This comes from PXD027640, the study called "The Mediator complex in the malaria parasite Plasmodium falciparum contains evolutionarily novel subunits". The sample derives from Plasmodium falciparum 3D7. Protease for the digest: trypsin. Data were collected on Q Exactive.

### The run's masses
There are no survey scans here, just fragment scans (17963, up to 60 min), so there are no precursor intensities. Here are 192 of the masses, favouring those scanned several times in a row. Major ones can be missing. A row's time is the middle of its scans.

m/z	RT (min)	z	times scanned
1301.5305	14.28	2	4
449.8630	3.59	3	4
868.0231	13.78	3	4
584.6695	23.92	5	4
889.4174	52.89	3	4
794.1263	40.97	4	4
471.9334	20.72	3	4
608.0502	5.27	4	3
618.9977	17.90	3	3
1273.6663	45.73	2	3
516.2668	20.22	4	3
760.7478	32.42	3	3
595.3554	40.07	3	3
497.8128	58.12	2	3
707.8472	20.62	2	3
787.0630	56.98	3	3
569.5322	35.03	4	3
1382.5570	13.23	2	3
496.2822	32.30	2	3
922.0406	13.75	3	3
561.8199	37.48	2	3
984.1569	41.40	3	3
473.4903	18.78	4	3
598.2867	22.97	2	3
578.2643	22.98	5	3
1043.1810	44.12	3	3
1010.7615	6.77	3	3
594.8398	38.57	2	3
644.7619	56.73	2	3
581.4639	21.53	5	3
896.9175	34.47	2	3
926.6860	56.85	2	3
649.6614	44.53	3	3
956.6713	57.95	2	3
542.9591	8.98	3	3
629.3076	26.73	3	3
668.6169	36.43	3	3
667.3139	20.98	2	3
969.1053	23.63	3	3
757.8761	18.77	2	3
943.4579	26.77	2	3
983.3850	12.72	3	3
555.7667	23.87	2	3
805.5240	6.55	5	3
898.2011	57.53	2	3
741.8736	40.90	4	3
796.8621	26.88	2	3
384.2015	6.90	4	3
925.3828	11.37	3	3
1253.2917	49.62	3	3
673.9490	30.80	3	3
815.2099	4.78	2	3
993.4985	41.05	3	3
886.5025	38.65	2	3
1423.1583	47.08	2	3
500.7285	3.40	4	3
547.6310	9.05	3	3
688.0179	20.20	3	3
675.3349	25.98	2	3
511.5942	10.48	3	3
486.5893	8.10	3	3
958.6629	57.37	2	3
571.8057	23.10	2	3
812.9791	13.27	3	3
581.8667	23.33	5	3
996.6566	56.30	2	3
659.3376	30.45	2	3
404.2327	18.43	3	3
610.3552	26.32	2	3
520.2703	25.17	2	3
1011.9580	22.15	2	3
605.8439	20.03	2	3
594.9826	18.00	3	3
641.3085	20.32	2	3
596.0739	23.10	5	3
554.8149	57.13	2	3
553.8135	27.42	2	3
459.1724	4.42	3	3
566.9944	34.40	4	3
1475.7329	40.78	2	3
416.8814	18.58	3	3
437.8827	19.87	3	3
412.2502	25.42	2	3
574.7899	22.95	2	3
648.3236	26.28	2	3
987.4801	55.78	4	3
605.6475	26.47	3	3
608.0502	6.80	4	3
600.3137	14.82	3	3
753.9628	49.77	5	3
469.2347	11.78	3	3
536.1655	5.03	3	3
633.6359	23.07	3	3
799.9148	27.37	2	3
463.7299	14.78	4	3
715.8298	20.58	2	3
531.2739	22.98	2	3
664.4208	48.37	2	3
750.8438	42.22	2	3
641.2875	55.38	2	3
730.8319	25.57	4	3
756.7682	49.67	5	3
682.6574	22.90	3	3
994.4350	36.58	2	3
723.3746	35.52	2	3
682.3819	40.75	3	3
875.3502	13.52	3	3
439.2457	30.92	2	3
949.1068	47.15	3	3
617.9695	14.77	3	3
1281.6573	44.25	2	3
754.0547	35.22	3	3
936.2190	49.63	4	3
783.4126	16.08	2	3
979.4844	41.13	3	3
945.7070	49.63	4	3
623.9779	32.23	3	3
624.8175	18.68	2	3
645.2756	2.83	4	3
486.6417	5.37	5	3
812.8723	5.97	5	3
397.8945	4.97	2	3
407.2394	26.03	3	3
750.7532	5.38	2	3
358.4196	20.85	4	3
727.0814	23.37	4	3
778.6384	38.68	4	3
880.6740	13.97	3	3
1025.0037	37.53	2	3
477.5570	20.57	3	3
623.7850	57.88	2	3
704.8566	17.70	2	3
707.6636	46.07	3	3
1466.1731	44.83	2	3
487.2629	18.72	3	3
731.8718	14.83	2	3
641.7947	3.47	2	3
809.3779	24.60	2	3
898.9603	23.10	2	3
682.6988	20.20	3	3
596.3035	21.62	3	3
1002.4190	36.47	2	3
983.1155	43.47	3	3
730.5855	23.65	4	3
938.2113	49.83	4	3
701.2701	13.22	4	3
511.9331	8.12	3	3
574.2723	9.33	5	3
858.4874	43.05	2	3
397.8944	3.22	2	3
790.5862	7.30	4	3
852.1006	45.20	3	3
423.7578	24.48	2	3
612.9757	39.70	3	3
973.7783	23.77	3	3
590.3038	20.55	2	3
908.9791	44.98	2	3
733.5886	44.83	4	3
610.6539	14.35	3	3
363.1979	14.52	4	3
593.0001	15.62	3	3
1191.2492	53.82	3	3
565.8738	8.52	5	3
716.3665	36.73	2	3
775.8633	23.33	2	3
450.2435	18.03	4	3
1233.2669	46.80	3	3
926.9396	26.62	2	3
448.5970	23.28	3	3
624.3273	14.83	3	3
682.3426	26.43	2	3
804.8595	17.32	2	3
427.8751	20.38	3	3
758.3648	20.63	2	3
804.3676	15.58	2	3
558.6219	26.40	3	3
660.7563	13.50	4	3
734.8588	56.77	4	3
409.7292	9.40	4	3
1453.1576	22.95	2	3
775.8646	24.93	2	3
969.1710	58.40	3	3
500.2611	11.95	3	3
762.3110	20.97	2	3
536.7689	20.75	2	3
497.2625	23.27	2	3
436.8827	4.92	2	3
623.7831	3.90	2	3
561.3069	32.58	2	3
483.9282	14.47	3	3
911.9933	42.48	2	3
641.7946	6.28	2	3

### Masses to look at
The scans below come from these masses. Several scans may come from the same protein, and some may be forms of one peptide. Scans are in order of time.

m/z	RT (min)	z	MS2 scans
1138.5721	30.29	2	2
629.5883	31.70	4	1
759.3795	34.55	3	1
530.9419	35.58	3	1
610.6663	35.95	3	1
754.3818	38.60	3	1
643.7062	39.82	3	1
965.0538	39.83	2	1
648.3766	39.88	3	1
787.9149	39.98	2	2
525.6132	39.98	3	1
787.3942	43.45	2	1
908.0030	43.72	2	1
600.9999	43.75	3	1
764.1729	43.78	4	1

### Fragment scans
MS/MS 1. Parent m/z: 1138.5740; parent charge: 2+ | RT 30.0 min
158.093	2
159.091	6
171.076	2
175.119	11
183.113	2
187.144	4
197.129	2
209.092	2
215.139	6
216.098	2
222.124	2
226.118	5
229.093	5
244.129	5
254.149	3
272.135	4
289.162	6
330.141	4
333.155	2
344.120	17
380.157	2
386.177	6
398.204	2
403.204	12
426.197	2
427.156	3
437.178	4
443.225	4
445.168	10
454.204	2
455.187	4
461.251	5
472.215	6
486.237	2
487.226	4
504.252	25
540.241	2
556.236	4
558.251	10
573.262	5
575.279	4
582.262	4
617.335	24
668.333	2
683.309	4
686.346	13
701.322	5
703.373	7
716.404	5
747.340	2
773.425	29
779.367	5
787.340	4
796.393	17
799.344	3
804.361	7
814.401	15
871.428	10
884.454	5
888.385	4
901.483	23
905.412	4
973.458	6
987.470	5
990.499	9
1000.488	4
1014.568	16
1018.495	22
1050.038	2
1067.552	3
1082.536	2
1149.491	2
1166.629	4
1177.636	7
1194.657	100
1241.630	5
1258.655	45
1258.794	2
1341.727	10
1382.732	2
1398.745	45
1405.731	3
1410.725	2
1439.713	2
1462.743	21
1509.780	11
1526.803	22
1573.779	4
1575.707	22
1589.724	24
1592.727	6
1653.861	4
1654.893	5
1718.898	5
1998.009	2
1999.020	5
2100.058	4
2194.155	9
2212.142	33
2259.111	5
Ion assignments: y11-CH4SO (1194.657) | y13-CH4SO (1398.745) | y11 (1258.655) | y7 (773.425) | y4 (504.252) | y5 (617.335) | y8 (901.483) | b10 (1018.495) | y14-CH4SO (1526.803) | y13 (1462.743) | int. GGND (344.120) | b8-H2O (796.393) | y9 (1014.568) | b8 (814.401) | b7 (686.346) | y3 (403.204) | y1 (175.119) | b9 (871.428) | b6 (558.251) | y12-CH4SO (1341.727) | a10 (990.499) | y3-NH3 (386.177) | y2 (289.162) | b2 (215.139) | y15 (1718.898) | y15-CH4SO (1654.893) | int. NN (229.093) | y8-NH3 (884.454) | int. DK (244.129) | y11-NH3 (1241.630) | y6 (716.404) | int. KQGF (461.251) | y4-NH3 (487.226) | a2 (187.144) | int. TNN (330.141) | b10-H2O (1000.488) | y2-NH3 (272.135) | b5 (443.225) | y14-NH3 (1573.779) | b3-H2O (254.149) | y12 (1405.731) | int. TN (216.098) | y1-NH3 (158.093) | int. QGF (333.155) | y19-CH4SO (1998.009) | b6-H2O (540.241) | b7-H2O (668.333) | b2-H2O (197.129) | y4-H2O (486.237) | b5-NH3 (426.197)
Best candidate: ITGGNDKQGFPM(ox)IQGVLTNNR
Conf.: 99%
From: 40S ribosomal protein S6 (PF3D7_1342000, Q8IDR9)

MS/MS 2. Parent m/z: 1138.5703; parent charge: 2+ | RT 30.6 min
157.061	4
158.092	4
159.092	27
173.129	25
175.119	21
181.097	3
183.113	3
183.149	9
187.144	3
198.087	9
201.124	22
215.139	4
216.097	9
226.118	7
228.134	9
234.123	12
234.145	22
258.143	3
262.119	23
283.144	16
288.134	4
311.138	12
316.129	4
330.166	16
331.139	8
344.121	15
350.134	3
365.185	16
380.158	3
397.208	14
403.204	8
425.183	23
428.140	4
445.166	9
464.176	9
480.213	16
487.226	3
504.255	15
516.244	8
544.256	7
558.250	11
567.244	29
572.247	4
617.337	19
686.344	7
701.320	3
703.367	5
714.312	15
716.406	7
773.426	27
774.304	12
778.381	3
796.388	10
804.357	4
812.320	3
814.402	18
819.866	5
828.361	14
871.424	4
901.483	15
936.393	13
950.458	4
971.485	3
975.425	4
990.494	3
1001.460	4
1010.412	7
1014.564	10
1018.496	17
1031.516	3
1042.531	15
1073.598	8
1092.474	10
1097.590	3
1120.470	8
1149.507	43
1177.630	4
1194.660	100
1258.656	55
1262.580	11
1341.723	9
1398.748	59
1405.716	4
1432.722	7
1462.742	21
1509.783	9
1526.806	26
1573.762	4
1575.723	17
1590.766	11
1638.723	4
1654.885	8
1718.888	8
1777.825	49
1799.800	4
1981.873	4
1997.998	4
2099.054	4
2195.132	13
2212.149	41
The same precursor as scan 1. Recurring here: scan 1's y6, y7, y8, y9, y11, y12, y13 and y15.
Ion assignments: y11-CH4SO (1194.660) | y13-CH4SO (1398.748) | y11 (1258.656) | y7 (773.426) | y14-CH4SO (1526.806) | y1 (175.119) | y13 (1462.742) | y5 (617.337) | b8 (814.402) | b10 (1018.496) | y4 (504.255) | int. GGND (344.121) | y8 (901.483) | b6 (558.250) | b12 (1262.580) | y9 (1014.564) | b8-H2O (796.388) | y12-CH4SO (1341.723) | int. TGG-H2O (198.087) | int. TGG (216.097) | y3 (403.204) | y15 (1718.888) | y6 (716.406) | b7 (686.344) | y12(2+) (703.367) | y14-NH3 (1573.762) | y20-CH4SO (2099.054) | y12 (1405.716) | b9 (871.424) | b10-NH3 (1001.460) | b2 (215.139) | y19-CH4SO (1997.998) | y1-NH3 (158.092) | y4-NH3 (487.226) | a2 (187.144) | a10 (990.494) | y19(2+) (1031.516)
Best candidate: ITGGNDKQGFPM(ox)IQGVLTNNR
Conf.: 99%
From: 40S ribosomal protein S6 (PF3D7_1342000, Q8IDR9)

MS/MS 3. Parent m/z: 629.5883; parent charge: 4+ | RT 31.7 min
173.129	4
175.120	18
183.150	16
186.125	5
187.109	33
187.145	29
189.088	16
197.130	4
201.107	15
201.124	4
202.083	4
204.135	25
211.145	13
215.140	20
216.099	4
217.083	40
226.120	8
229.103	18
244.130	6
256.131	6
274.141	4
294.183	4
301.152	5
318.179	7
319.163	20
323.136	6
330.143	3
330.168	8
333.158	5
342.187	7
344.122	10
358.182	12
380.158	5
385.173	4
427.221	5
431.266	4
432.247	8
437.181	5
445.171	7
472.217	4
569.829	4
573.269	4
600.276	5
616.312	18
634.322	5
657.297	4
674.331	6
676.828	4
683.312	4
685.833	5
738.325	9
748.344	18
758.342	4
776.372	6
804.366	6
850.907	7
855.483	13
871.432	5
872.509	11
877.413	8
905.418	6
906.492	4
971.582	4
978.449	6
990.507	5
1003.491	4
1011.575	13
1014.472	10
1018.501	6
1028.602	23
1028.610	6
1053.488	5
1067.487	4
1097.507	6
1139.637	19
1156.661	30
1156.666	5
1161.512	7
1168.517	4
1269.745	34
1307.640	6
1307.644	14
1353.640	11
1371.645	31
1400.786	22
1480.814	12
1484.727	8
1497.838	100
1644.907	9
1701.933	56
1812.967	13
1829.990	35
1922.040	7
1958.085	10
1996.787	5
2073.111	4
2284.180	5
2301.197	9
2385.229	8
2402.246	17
Against scan 1, this peptide measures about 239.19 Da heavier. Recurring here: that scan's b2, b9, b10 and y1. Shifted by that mass: scan 1's y11 to 1497.838 (y13 here), y12 to 1644.907 (y14 here), y13 to 1701.933 (y15 here), y15 to 1958.085 (y17 here).
Ion assignments: y13 (1497.838) | y15 (1701.933) | y16 (1829.990) | y11 (1269.745) | y10 (1156.661) | a2 (187.145) | y9 (1028.602) | y12 (1400.786) | b2 (215.140) | y10-NH3 (1139.637) | y1 (175.120) | int. PM (229.103) | y22 (2402.246) | int. PM-CO (201.107) | y16-NH3 (1812.967) | y7-NH3 (855.483) | y9-NH3 (1011.575) | y13-NH3 (1480.814) | y7 (872.509) | y17 (1958.085) | int. GGND (344.122) | y21 (2301.197) | y14 (1644.907) | y22-NH3 (2385.229) | int. PMI (342.187) | int. DK (244.130) | b10 (1018.501) | a10 (990.507) | y21-NH3 (2284.180) | b9 (871.432) | int. QGF (333.158) | b2-H2O (197.130) | y8 (971.582) | int. TN (216.099) | y16-H2O(2+) (906.492) | y10-H2O(2+) (569.829) | y18 (2073.111) | int. TNN (330.143)
Best candidate: ITGGNDKQGFPMIQGVLTNNRVR
Conf.: 99%
From: 40S ribosomal protein S6 (PF3D7_1342000, Q8IDR9)

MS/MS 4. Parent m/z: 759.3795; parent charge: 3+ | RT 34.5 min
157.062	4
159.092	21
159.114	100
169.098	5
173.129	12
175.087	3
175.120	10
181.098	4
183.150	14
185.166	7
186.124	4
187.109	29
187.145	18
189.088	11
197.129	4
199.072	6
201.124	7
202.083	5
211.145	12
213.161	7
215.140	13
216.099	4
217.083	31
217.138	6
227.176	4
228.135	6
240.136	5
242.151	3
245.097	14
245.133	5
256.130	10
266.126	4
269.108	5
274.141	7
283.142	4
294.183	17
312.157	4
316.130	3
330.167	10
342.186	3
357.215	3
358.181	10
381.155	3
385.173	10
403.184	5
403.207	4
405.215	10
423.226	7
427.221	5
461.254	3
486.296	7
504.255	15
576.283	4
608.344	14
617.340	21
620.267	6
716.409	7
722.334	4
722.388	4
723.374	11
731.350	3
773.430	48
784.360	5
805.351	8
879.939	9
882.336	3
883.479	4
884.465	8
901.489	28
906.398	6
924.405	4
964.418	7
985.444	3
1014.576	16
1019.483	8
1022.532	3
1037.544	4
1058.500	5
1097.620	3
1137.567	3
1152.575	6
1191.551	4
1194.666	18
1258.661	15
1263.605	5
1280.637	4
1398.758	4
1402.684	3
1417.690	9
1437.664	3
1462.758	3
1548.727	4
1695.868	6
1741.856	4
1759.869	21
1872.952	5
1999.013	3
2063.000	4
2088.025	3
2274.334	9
The same neutral mass as scan 2, at another charge, but 4 min later. Shared peaks include scan 2's y4, y5, y6, y7, y8, y9, y11 and y13.
Ion assignments: y7 (773.430) | y8 (901.489) | y5 (617.340) | y11-CH4SO (1194.666) | a2 (187.145) | y9 (1014.576) | y11 (1258.661) | y4 (504.255) | b2 (215.140) | y13-NH3(2+) (723.374) | y1 (175.120) | int. PM(ox)I (358.181) | y8-NH3 (884.465) | y6 (716.409) | b2-H2O (197.129) | y3 (403.207) | y8-H2O (883.479) | int. TGG (216.099) | y13-CH4SO (1398.758) | int. KQGF (461.254) | y13 (1462.758)
Best candidate: ITGGNDKQGFPM(ox)IQGVLTNNR
Conf.: 90%
From: 40S ribosomal protein S6 (PF3D7_1342000, Q8IDR9)

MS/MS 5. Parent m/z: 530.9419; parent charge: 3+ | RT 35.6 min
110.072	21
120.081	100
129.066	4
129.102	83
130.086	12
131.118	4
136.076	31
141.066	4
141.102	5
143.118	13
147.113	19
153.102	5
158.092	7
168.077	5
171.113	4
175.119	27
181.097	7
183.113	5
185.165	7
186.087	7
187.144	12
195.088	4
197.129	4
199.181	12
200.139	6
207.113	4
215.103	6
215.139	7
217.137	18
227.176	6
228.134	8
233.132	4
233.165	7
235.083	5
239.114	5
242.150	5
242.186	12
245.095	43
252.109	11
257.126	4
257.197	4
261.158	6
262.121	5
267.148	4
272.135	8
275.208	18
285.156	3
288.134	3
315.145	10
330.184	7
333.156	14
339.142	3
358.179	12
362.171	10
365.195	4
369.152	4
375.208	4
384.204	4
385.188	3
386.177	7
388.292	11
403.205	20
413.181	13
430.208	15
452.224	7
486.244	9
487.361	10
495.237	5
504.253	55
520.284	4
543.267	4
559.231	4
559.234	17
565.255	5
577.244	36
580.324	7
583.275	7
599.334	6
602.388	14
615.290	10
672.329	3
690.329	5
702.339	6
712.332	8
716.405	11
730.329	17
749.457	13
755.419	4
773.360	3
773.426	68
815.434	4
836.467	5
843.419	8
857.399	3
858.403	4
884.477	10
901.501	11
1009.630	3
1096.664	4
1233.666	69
Compared with scan 4, this peptide measures about 685.31 Da lighter. The peaks in common include that scan's y1, y3, y4, y6 and y7.
Ion assignments: immonium F (120.081) | y7 (773.426) | y4 (504.253) | b5 (577.244) | y1 (175.119) | y3 (403.205) | b5-H2O (559.234) | b4 (430.208) | b3 (333.156) | b4-NH3 (413.181) | int. PM(ox)I (358.179) | y6 (716.405) | b3-H2O (315.145) | y4-H2O (486.244) | y2-NH3 (272.135) | a2 (158.092) | y3-NH3 (386.177) | b2 (186.087) | b2-H2O (168.077) | b6 (690.329) | y7-H2O (755.419) | b8-H2O (857.399) | int. QGV (285.156)
Best candidate: QGFPM(ox)IQGVLTNNR
Conf.: 99%
From: 40S ribosomal protein S6 (PF3D7_1342000, Q8IDR9)

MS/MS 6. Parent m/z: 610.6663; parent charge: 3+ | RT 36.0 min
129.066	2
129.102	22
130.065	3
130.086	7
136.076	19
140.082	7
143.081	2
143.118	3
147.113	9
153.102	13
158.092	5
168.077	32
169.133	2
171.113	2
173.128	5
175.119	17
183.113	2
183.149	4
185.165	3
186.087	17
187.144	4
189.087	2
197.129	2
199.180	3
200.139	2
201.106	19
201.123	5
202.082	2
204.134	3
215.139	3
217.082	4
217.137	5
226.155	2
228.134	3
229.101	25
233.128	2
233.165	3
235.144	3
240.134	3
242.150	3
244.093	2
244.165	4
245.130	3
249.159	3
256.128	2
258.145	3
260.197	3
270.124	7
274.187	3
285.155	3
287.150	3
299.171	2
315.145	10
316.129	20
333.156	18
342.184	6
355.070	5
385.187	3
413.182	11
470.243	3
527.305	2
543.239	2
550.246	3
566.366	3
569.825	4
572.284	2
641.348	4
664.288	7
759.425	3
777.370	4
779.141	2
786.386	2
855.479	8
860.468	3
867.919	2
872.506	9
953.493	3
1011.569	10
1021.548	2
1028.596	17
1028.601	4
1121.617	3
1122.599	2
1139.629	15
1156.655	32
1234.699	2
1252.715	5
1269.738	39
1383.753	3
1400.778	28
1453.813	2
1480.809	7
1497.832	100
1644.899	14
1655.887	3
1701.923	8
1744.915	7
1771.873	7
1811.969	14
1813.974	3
Compared with scan 3, the neutral mass is about 685.35 Da lighter. The peaks in common include that scan's y7, y9, y10, y11, y12, y13, y14 and y15. Shifted by that mass: that scan's b9 to 186.087 (b2 here), b10 to 333.156 (b3 here).
Ion assignments: y13 (1497.832) | y11 (1269.738) | b2-H2O (168.077) | y10 (1156.655) | y12 (1400.778) | int. PM (229.101) | b3-NH3 (316.129) | int. PM-CO (201.106) | b3 (333.156) | y1 (175.119) | y9 (1028.596) | b2 (186.087) | y10-NH3 (1139.629) | y14 (1644.899) | b4-NH3 (413.182) | y9-NH3 (1011.569) | b3-H2O (315.145) | y7 (872.506) | y15 (1701.923) | y7-NH3 (855.479) | y13-NH3 (1480.809) | int. PMI (342.184) | y11-NH3 (1252.715) | a2 (158.092) | y5-NH3 (641.348) | y10-H2O(2+) (569.825) | int. LT-CO (187.144) | int. FP (245.130) | int. PMIQ (470.243) | y12-NH3 (1383.753) | int. LT (215.139) | int. IQ (242.150) | y6 (759.425) | y2 (274.187) | int. QGV (285.155) | y4-NH3 (527.305) | int. LT-H2O (197.129) | b5-H2O (543.239) | int. IQG (299.171)
Best candidate: QGFPMIQGVLTNNRVR
Conf.: 99%
From: 40S ribosomal protein S6 (PF3D7_1342000, Q8IDR9)

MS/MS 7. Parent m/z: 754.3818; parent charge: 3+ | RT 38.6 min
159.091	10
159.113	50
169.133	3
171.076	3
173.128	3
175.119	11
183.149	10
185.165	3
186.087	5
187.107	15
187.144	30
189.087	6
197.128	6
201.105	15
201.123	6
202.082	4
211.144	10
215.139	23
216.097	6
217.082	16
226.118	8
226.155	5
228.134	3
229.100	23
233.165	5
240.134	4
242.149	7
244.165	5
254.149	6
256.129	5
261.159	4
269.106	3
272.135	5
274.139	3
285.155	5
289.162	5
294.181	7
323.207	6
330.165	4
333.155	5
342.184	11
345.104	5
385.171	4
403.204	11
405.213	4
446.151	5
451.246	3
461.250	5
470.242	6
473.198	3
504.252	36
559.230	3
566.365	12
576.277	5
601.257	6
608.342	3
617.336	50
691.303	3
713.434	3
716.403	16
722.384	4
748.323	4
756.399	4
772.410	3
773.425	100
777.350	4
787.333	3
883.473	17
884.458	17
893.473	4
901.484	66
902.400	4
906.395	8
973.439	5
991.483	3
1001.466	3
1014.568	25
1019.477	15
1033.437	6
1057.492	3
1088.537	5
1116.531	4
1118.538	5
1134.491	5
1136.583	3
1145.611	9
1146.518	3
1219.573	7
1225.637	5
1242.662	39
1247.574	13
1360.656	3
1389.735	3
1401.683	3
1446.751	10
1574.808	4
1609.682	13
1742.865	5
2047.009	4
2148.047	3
Relative to scan 4, the neutral mass is about 14.99 Da lighter. The peaks in common include that scan's y1, y3, y4, y5, y6, y7, y8 and y9.
Ion assignments: y7 (773.425) | y8 (901.484) | y5 (617.336) | y11 (1242.662) | y4 (504.252) | a2 (187.144) | y9 (1014.568) | int. PM (229.100) | b2 (215.139) | y8-H2O (883.473) | y8-NH3 (884.458) | y6 (716.403) | int. PM-CO (201.105) | b10 (1019.477) | b12 (1247.574) | y1 (175.119) | int. PMI (342.184) | y3 (403.204) | y13 (1446.751) | y10 (1145.611) | int. IQ (242.149) | a12 (1219.573) | b2-H2O (197.128) | int. TN (216.097) | int. PMIQ (470.242) | b3-H2O (254.149) | int. QGV (285.155) | y2 (289.162) | y11-NH3 (1225.637) | int. KQGF (461.250) | a11 (1088.537) | int. GGN(deam)D (345.104) | int. QG (186.087) | y2-NH3 (272.135) | a3 (244.165) | int. QGF (333.155) | y19 (2047.009) | y7-NH3 (756.399) | b11 (1116.531) | y14 (1574.808) | y20 (2148.047) | b10-H2O (1001.466) | b6 (559.230) | a10 (991.483) | y12 (1389.735) | b13 (1360.656) | y8(2+) (451.246)
Best candidate: ITGGN(deam)DKQGFPMIQGVLTNNR
Conf.: 85%
Not ruled out: something else (15%)
From: 40S ribosomal protein S6 (PF3D7_1342000, Q8IDR9)

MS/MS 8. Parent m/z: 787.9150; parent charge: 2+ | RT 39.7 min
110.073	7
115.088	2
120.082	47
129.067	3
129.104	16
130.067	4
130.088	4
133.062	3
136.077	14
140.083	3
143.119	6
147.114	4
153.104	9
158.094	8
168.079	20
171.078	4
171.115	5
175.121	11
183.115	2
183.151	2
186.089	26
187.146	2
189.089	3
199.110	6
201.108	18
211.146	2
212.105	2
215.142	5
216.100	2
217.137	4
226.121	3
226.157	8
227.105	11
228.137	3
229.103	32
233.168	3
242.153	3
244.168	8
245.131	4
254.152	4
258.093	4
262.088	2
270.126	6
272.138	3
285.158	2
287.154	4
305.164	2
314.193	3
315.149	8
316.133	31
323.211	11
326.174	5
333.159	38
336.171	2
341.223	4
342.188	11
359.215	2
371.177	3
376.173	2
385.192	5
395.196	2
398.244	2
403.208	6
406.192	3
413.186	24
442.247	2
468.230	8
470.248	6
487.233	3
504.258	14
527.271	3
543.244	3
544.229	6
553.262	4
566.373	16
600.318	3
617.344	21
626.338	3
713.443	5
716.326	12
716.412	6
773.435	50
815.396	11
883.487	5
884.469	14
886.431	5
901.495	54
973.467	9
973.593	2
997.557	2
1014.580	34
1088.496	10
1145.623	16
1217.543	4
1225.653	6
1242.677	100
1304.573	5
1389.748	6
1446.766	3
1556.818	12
Against scan 5, the neutral mass is about 15.99 Da lighter. The peaks in common include scan 5's b2, b3, y1, y3, y4, y6 and y7.
Ion assignments: y11 (1242.677) | y8 (901.495) | y7 (773.435) | immonium F (120.082) | b3 (333.159) | y9 (1014.580) | int. PM (229.103) | b3-NH3 (316.133) | b2 (186.089) | b4-NH3 (413.186) | y5 (617.344) | b2-H2O (168.079) | int. PM-CO (201.108) | y10 (1145.623) | y4 (504.258) | y8-NH3 (884.469) | y1 (175.121) | int. PMI (342.188) | b3-H2O (315.149) | a2 (158.094) | b5-NH3 (544.229) | y11-NH3 (1225.653) | int. PMIQ (470.248) | y6 (716.412) | y12 (1389.748) | y3 (403.208) | int. LT (215.142) | y8-H2O (883.487) | int. FP-CO (217.137) | int. FP (245.131) | y4-NH3 (487.233) | int. IQ (242.153) | y2-NH3 (272.138) | y5-NH3 (600.318) | int. PMIQG (527.271) | b5-H2O (543.244) | int. PMIQGV (626.338) | y13 (1446.766) | int. LT-CO (187.146) | int. IQGV (398.244) | y9-NH3 (997.557) | a3 (305.164) | int. QGV (285.158) | y8-H2O(2+) (442.247) | int. TN (216.100) | int. FPM (376.173)
Best candidate: QGFPMIQGVLTNNR
Conf.: 90%
From: 40S ribosomal protein S6 (PF3D7_1342000, Q8IDR9)

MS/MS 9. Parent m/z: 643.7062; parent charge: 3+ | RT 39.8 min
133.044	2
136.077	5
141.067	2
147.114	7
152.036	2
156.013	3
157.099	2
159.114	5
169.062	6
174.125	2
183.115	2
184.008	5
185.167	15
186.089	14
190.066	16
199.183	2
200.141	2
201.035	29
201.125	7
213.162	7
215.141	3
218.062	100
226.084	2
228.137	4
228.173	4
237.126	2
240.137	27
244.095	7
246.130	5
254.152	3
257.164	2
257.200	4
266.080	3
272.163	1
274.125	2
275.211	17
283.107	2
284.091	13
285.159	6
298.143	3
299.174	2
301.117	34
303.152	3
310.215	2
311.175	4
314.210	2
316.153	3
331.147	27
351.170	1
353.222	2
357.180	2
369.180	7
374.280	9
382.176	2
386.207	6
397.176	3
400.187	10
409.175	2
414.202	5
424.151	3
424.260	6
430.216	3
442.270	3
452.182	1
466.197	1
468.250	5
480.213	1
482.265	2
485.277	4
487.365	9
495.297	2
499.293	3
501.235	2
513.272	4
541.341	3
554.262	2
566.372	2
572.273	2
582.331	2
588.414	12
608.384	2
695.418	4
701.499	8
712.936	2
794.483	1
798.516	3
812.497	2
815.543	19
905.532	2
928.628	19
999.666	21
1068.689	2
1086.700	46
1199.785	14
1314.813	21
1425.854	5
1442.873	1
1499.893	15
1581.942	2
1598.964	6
Ion assignments: b2 (218.062) | y10 (1086.700) | int. GQD (301.117) | b3 (331.147) | y9 (999.666) | y12 (1314.813) | y8 (928.628) | y7 (815.543) | y2 (275.211) | a2 (190.066) | int. IV-CO (185.167) | y14 (1499.893) | y11 (1199.785) | int. GQ (186.089) | y5 (588.414) | int. VGQD (400.187) | y3 (374.280) | y4 (487.365) | y6 (701.499) | int. LS (201.125) | int. IV (213.162) | int. QD (244.095) | y1 (147.114) | int. SALN (386.207) | y15 (1598.964) | int. VGQ (285.159) | int. GQDL (414.202) | y13-NH3 (1425.854) | int. C(cam)I-CO (246.130) | int. VK (228.173) | int. LN (228.137) | y2-H2O (257.200) | int. LNLT (442.270) | int. LT (215.141) | a3 (303.152) | int. DLS (316.153) | b4 (430.216) | int. DLS-H2O (298.143) | y7-NH3 (798.516) | int. LSA-H2O (254.152) | int. LS-H2O (183.115) | int. QDL (357.180) | y10-H2O (1068.689) | y13-H2O(2+) (712.936) | int. ALN (299.174) | int. VG (157.099) | immonium C(cam) (133.044) | int. LN-CO (200.141) | int. C(cam)I (274.125) | int. TLV (314.210) | y15-NH3 (1581.942) | y13 (1442.873) | int. LSA (272.163)
Best candidate: GC(cam)IVGQDLSALNLTLVKK
Conf.: 90%
From: 40S ribosomal protein S6 (PF3D7_1342000, Q8IDR9)

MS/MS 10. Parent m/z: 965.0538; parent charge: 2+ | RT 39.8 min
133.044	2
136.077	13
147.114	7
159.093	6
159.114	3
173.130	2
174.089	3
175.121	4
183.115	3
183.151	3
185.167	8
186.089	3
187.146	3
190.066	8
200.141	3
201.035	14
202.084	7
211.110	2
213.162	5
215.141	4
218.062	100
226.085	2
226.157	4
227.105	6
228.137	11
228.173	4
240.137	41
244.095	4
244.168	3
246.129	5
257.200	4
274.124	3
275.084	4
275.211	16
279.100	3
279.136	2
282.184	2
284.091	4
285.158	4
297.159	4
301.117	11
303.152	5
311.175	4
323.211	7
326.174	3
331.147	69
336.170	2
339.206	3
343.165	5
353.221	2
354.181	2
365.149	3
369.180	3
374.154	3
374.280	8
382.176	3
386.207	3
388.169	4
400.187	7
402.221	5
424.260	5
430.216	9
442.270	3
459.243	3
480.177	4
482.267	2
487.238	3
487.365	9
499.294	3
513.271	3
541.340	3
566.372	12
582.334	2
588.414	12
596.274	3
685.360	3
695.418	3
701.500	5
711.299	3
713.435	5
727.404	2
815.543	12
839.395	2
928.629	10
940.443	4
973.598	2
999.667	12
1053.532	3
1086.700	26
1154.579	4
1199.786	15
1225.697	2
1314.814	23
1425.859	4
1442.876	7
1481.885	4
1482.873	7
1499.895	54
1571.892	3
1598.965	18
The same neutral mass as scan 9, in a different charge state and at about the same time. Shared peaks include scan 9's y8, y9, y10, y11, y12, y13, y14 and y15.
Ion assignments: b2 (218.062) | b3 (331.147) | y14 (1499.895) | y10 (1086.700) | y12 (1314.814) | y15 (1598.965) | y2 (275.211) | y11 (1199.786) | y9 (999.667) | y5 (588.414) | y7 (815.543) | int. LN (228.137) | int. GQD (301.117) | y8 (928.629) | b4 (430.216) | y4 (487.365) | y3 (374.280) | int. IV-CO (185.167) | a2 (190.066) | int. VGQD (400.187) | y14-NH3 (1482.873) | y1 (147.114) | y13 (1442.876) | a4 (402.221) | a3 (303.152) | y6 (701.500) | int. IV (213.162) | int. C(cam)I-CO (246.129) | int. VK (228.173) | int. VGQ (285.158) | y13-NH3 (1425.859) | int. QD (244.095) | int. LT (215.141) | y14-H2O (1481.885) | y2-H2O (257.200) | int. LN-CO (200.141) | a5 (459.243) | int. C(cam)I (274.124) | int. GQ (186.089) | int. SALN (386.207) | int. LNLT (442.270) | int. LT-CO (187.146) | b5 (487.238) | immonium C(cam) (133.044)
Best candidate: GC(cam)IVGQDLSALNLTLVKK
Conf.: 90%
From: 40S ribosomal protein S6 (PF3D7_1342000, Q8IDR9)

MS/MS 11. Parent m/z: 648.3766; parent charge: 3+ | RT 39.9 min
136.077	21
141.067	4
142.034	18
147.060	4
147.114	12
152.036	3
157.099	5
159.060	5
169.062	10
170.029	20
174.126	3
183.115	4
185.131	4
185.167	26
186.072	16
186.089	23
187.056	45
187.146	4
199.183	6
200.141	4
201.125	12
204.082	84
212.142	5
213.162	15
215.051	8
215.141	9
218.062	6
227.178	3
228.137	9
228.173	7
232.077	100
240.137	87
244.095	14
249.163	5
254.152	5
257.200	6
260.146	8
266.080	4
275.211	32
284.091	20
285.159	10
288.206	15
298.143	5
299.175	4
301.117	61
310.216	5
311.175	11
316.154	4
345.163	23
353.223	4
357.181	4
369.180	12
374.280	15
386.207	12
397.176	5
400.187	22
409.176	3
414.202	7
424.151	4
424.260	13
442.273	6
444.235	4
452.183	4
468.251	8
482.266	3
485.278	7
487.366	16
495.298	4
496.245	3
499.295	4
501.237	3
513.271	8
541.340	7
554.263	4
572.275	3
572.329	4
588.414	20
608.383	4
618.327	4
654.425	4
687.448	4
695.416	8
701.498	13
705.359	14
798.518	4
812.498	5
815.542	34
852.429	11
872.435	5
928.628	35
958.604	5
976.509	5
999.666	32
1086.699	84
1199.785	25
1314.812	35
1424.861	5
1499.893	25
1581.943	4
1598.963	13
Ion assignments: b2 (232.077) | y10 (1086.699) | a2 (204.082) | int. GQD (301.117) | y12 (1314.812) | y8 (928.628) | y7 (815.542) | y9 (999.666) | y2 (275.211) | int. IV-CO (185.167) | y14 (1499.893) | y11 (1199.785) | b3 (345.163) | int. GQ (186.089) | int. VGQD (400.187) | y5 (588.414) | y4 (487.366) | y3 (374.280) | int. IV (213.162) | int. QD (244.095) | y15 (1598.963) | y6 (701.498) | y1 (147.114) | int. SALN (386.207) | int. LS (201.125) | int. VGQ (285.159) | int. LN (228.137) | int. LT (215.141) | int. VK (228.173) | int. GQDL (414.202) | y2-H2O (257.200) | int. LNLT (442.273) | int. DLS-H2O (298.143) | int. VG (157.099) | y13-H2O (1424.861) | int. LS-H2O (183.115) | y7-NH3 (798.518) | int. DLS (316.154) | int. LN-CO (200.141) | b4 (444.235) | int. QDL (357.181) | int. ALN (299.175) | int. AL (185.131) | y15-NH3 (1581.943) | int. LT-CO (187.146)
Best candidate: GC(pam)IVGQDLSALNLTLVKK
Conf.: 40%
Not ruled out: something else (60%)
From: 40S ribosomal protein S6 (PF3D7_1342000, Q8IDR9), if the peptide is right

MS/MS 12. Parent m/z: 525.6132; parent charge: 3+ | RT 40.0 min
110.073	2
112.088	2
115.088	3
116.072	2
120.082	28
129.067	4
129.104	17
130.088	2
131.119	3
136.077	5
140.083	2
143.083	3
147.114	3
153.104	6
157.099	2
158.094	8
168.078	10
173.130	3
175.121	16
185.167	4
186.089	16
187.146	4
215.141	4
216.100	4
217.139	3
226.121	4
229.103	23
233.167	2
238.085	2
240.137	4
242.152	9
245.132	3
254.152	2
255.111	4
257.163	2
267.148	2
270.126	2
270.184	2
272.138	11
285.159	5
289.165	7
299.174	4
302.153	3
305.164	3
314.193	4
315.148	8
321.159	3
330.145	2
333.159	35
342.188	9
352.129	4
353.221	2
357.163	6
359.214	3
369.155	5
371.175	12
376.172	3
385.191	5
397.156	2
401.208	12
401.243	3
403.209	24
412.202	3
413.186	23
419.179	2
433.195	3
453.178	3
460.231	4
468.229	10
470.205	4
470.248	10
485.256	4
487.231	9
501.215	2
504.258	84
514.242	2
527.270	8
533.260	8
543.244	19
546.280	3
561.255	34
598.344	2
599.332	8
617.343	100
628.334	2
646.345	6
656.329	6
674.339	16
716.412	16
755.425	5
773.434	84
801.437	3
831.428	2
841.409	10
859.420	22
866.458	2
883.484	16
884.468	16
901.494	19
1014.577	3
Same neutral mass as scan 8, at another charge and at about the same time. The peaks in common include scan 8's y1, y3, y4, y5, y6, y7, y8 and y9.
Ion assignments: y5 (617.343) | y7 (773.434) | y4 (504.258) | b3 (333.159) | b5 (561.255) | immonium F (120.082) | y3 (403.209) | int. PM (229.103) | b4-NH3 (413.186) | b8 (859.420) | y8 (901.494) | b5-H2O (543.244) | int. GV-CO (129.104) | y8-NH3 (884.468) | b6 (674.339) | y6 (716.412) | y1 (175.121) | b2 (186.089) | y8-H2O (883.484) | y2-NH3 (272.138) | b2-H2O (168.078) | b8-H2O (841.409) | int. PMIQ (470.248) | int. PMI (342.188) | int. IQ (242.152) | y4-NH3 (487.231) | a2 (158.094) | b3-H2O (315.148) | a5 (533.260) | y5-H2O (599.332) | int. PMIQG (527.270) | y2 (289.165) | a6 (646.345) | b6-H2O (656.329) | int. QGV (285.159) | y7-H2O (755.425) | int. LT (215.141) | int. IQG (299.174) | int. LT-CO (187.146) | int. TN (216.100) | b4-H2O (412.202) | a3 (305.164) | int. FPM (376.172) | y9 (1014.577) | int. GFP (302.153) | int. FP (245.132) | int. GFPM (433.195) | int. GV (157.099) | int. GVL (270.184) | a8 (831.428) | immonium R-NH3 (112.088) | int. TNN (330.145)
Best candidate: QGFPMIQGVLTNNR
Conf.: 90%
From: 40S ribosomal protein S6 (PF3D7_1342000, Q8IDR9)

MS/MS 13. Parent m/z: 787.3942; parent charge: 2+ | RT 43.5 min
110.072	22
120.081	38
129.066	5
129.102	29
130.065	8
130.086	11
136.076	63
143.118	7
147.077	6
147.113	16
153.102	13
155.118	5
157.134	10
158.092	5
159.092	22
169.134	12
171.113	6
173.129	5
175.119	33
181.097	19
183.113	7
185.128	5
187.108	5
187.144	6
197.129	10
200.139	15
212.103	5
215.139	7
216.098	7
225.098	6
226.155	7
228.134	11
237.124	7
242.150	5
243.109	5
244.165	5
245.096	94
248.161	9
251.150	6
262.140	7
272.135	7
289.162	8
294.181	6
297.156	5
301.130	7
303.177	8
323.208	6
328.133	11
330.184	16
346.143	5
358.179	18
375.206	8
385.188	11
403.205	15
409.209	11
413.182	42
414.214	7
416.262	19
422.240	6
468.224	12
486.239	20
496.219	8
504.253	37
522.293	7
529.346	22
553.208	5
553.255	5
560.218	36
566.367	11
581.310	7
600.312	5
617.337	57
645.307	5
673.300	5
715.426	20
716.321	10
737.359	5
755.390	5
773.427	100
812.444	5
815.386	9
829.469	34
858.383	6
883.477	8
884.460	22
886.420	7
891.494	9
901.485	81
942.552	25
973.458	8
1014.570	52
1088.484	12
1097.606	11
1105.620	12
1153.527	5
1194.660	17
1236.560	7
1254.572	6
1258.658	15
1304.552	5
Against scan 5, this peptide measures about 17.03 Da lighter. The peaks in common include scan 5's y1, y3, y4 and y7. Shifted by that mass: that scan's b4 to 413.182, b5 to 560.218, b6 to 673.300.
Ion assignments: y7 (773.427) | y8 (901.485) | y5 (617.337) | y9 (1014.570) | b4 (413.182) | immonium F (120.081) | y4 (504.253) | b5 (560.218) | y1 (175.119) | y8-NH3 (884.460) | y4-H2O (486.239) | int. PM(ox)I (358.179) | y11-CH4SO (1194.660) | y11 (1258.658) | y3 (403.205) | a4 (385.188) | y10-CH4SO (1097.606) | y8-H2O (883.477) | b5-CH4SO (496.219) | y2 (289.162) | y10(2+) (581.310) | y2-NH3 (272.135) | b8 (858.383) | a6 (645.307) | b7-CH4SO (737.359) | y1-NH3 (158.092) | b6 (673.300) | precursor-CH4SO(2+) (755.390) | y5-NH3 (600.312)
Best candidate: (pyro)-QGFPM(ox)IQGVLTNNR
Conf.: 99%
From: 40S ribosomal protein S6 (PF3D7_1342000, Q8IDR9)

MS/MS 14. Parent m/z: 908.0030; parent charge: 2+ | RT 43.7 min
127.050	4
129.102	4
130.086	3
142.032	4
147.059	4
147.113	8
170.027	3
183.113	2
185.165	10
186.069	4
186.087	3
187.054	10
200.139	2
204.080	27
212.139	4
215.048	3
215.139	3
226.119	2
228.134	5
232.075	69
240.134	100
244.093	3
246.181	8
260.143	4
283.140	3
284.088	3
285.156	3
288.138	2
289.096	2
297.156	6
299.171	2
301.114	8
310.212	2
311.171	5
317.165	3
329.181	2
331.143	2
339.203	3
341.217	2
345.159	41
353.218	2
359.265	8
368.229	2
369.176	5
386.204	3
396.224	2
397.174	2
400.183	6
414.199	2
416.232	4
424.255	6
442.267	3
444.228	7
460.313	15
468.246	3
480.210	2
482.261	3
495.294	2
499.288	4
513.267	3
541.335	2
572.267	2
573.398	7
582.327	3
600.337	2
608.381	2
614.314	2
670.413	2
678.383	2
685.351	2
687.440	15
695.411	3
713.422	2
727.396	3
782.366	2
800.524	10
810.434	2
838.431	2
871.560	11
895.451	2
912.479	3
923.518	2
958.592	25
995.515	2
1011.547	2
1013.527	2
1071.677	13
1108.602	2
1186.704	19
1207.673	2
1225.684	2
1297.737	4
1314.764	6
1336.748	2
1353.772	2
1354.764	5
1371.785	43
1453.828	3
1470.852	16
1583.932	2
Ion assignments: b2 (232.075) | y13 (1371.785) | b3 (345.159) | a2 (204.080) | y9 (958.592) | y11 (1186.704) | y14 (1470.852) | y6 (687.440) | y4 (460.313) | y10 (1071.677) | y8 (871.560) | y7 (800.524) | y2 (246.181) | int. GQD (301.114) | y1 (147.113) | y3 (359.265) | y5 (573.398) | b4 (444.228) | int. VGQD (400.183) | y12 (1314.764) | y13-NH3 (1354.764) | int. LN (228.134) | int. NLT-H2O (311.171) | y12-NH3 (1297.737) | int. C(pam)I-CO (260.143) | y1-H2O (129.102) | a4 (416.232) | y1-NH3 (130.086) | int. GQ (186.087) | int. LT (215.139) | int. QD (244.093) | a3 (317.165) | int. SALN (386.204) | y14-NH3 (1453.828) | int. LNLT (442.267) | int. VGQ (285.156) | int. GQDL (414.199) | int. C(pam)I (288.138) | int. NLT (329.181) | y13-H2O (1353.772) | int. ALN (299.171) | int. LN-CO (200.139) | y6-NH3 (670.413) | int. LNL (341.217) | y15 (1583.932)
Best candidate: GC(pam)IVGQDLSALNLTLVK
Conf.: 75%
Not ruled out: something else (25%)
From: 40S ribosomal protein S6 (PF3D7_1342000, Q8IDR9), if the peptide is right

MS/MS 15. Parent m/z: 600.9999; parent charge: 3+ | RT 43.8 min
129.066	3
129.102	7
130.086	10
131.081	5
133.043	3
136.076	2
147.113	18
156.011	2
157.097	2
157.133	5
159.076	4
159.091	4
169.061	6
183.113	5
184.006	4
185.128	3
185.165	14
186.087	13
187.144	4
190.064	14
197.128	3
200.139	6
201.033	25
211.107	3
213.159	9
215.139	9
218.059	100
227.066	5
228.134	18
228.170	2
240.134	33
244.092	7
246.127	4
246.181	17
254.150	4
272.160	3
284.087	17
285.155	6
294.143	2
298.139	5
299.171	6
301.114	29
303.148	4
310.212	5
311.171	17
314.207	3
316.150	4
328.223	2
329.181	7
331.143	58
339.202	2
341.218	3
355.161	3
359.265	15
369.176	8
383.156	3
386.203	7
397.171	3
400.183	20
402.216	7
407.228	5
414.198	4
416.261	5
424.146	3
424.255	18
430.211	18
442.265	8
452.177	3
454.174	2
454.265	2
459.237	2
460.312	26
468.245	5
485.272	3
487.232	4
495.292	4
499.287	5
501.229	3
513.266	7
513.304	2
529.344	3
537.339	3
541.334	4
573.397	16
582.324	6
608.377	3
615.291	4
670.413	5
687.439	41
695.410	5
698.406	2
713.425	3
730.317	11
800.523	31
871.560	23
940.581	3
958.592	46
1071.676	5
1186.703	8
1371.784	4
Against scan 10, the neutral mass is about 128.12 Da lighter. The peaks in common include that scan's b2, b3, b4, b5 and y1. Shifted by that mass: scan 10's y6 to 573.397 (y5 here), y7 to 687.439 (y6 here), y8 to 800.523 (y7 here), y9 to 871.560 (y8 here), y10 to 958.592 (y9 here).
Ion assignments: b2 (218.059) | b3 (331.143) | y9 (958.592) | y6 (687.439) | y7 (800.523) | int. GQD (301.114) | y4 (460.312) | y8 (871.560) | int. VGQD (400.183) | b4 (430.211) | y1 (147.113) | int. LN (228.134) | y2 (246.181) | int. NLT-H2O (311.171) | y5 (573.397) | y3 (359.265) | int. IV-CO (185.165) | a2 (190.064) | int. GQ (186.087) | b7 (730.317) | y1-NH3 (130.086) | int. LT (215.139) | int. IV (213.159) | y11 (1186.703) | int. LNLT (442.265) | int. SALN (386.203) | y1-H2O (129.102) | int. NLT (329.181) | int. QD (244.092) | a4 (402.216) | int. LN-CO (200.139) | int. VGQ (285.155) | int. ALN (299.171) | y10 (1071.676) | int. LTL-H2O (310.212) | int. AL-CO (157.133) | int. SA-CO (131.081) | int. DLS-H2O (298.139) | y6-NH3 (670.413) | a3 (303.148) | b6 (615.291) | b5 (487.232) | int. SA (159.076) | int. LSA-H2O (254.150) | int. LT-CO (187.144) | y13 (1371.784) | int. GQDL (414.198) | int. DLS (316.150) | int. LNL (341.218) | y9-H2O (940.581) | int. LSA (272.160) | int. AL (185.128) | int. TLV (314.207) | immonium C(cam) (133.043) | int. LT-H2O (197.128) | y2-H2O (228.170) | int. LTL (328.223) | int. VG (157.097) | a5 (459.237)
Best candidate: GC(cam)IVGQDLSALNLTLVK
Conf.: 99%
From: 40S ribosomal protein S6 (PF3D7_1342000, Q8IDR9)

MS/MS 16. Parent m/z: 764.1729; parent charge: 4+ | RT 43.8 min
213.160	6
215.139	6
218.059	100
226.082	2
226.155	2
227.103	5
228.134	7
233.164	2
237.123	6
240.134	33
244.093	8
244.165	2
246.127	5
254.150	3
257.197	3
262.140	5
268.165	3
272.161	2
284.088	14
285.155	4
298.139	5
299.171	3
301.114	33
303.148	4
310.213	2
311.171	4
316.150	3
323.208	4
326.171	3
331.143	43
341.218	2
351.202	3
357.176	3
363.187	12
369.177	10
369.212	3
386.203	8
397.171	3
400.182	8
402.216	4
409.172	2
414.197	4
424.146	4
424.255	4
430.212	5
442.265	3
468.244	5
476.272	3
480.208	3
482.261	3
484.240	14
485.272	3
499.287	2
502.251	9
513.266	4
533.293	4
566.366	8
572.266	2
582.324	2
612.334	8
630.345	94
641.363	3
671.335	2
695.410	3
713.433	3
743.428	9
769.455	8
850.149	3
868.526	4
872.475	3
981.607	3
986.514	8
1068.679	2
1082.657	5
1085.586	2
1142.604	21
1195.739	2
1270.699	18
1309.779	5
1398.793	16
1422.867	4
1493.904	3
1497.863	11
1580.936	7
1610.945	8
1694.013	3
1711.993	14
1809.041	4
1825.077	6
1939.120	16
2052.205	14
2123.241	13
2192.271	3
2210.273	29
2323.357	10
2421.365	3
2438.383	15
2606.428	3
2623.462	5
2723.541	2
Ion assignments: b2 (218.059) | y6 (630.345) | b3 (331.143) | int. GQD (301.114) | y21 (2210.273) | y11 (1142.604) | y12 (1270.699) | y18 (1939.120) | y13 (1398.793) | y23 (2438.383) | int. PGLTD (484.240) | y19 (2052.205) | y16 (1711.993) | y20 (2123.241) | y3 (363.187) | y14 (1497.863) | y22 (2323.357) | y7 (743.428) | int. VGQD (400.182) | y6-H2O (612.334) | int. QD (244.093) | y15 (1610.945) | y9 (986.514) | int. SALN (386.203) | int. LN (228.134) | y17 (1825.077) | int. LT (215.139) | int. IV (213.160) | y2 (262.140) | b4 (430.212) | int. DLS-H2O (298.139) | y25 (2623.462) | y5 (533.293) | int. GQDL (414.197) | a3 (303.148) | int. VGQ (285.155) | a4 (402.216) | int. KK (257.197) | int. LSA-H2O (254.150) | y8 (872.475) | int. DLS (316.150) | int. PGLT (369.212) | int. QDL (357.176) | y25-NH3 (2606.428) | int. IPG (268.165) | y23-NH3 (2421.365) | y4 (476.272) | int. LNLT (442.265) | int. ALN (299.171) | y21-H2O (2192.271) | int. LNL (341.218) | int. LSA (272.161) | y10 (1085.586)
Best candidate: GC(cam)IVGQDLSALNLTLVKKGVNEIPGLTDK picked at isotope +1
Conf.: 99%
From: 40S ribosomal protein S6 (PF3D7_1342000, Q8IDR9)

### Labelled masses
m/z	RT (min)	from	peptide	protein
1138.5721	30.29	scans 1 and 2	ITGGNDKQGFPM(ox)IQGVLTNNR	40S ribosomal protein S6 (Q8IDR9)
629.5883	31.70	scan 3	ITGGNDKQGFPMIQGVLTNNRVR	40S ribosomal protein S6 (Q8IDR9)
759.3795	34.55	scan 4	ITGGNDKQGFPM(ox)IQGVLTNNR	40S ribosomal protein S6 (Q8IDR9)
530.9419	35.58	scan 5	QGFPM(ox)IQGVLTNNR	40S ribosomal protein S6 (Q8IDR9)
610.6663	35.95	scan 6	QGFPMIQGVLTNNRVR	40S ribosomal protein S6 (Q8IDR9)
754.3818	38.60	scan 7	ITGGN(deam)DKQGFPMIQGVLTNNR	40S ribosomal protein S6 (Q8IDR9)
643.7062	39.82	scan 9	GC(cam)IVGQDLSALNLTLVKK	40S ribosomal protein S6 (Q8IDR9)
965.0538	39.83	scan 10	GC(cam)IVGQDLSALNLTLVKK	40S ribosomal protein S6 (Q8IDR9)
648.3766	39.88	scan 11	GC(pam)IVGQDLSALNLTLVKK (only a guess)	40S ribosomal protein S6 (Q8IDR9), if the peptide is right
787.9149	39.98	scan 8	QGFPMIQGVLTNNR	40S ribosomal protein S6 (Q8IDR9)
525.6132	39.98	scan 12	QGFPMIQGVLTNNR	40S ribosomal protein S6 (Q8IDR9)
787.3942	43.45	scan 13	(pyro)-QGFPM(ox)IQGVLTNNR	40S ribosomal protein S6 (Q8IDR9)
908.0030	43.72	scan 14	GC(pam)IVGQDLSALNLTLVK (uncertain)	40S ribosomal protein S6 (Q8IDR9), if the peptide is right
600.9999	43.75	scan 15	GC(cam)IVGQDLSALNLTLVK	40S ribosomal protein S6 (Q8IDR9)
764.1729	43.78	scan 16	GC(cam)IVGQDLSALNLTLVKKGVNEIPGLTDK picked at isotope +1	40S ribosomal protein S6 (Q8IDR9)

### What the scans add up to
- Scans 1, 2, 3, 4, 5, 6, 7, 8, 9, 10, 12, 13, 15 and 16: 7 peptides of 40S ribosomal protein S6 (PF3D7_1342000, Q8IDR9). These scans cover residues 52-74 and 99-127 of its 306 residues. Scans 11 and 14 may belong here too.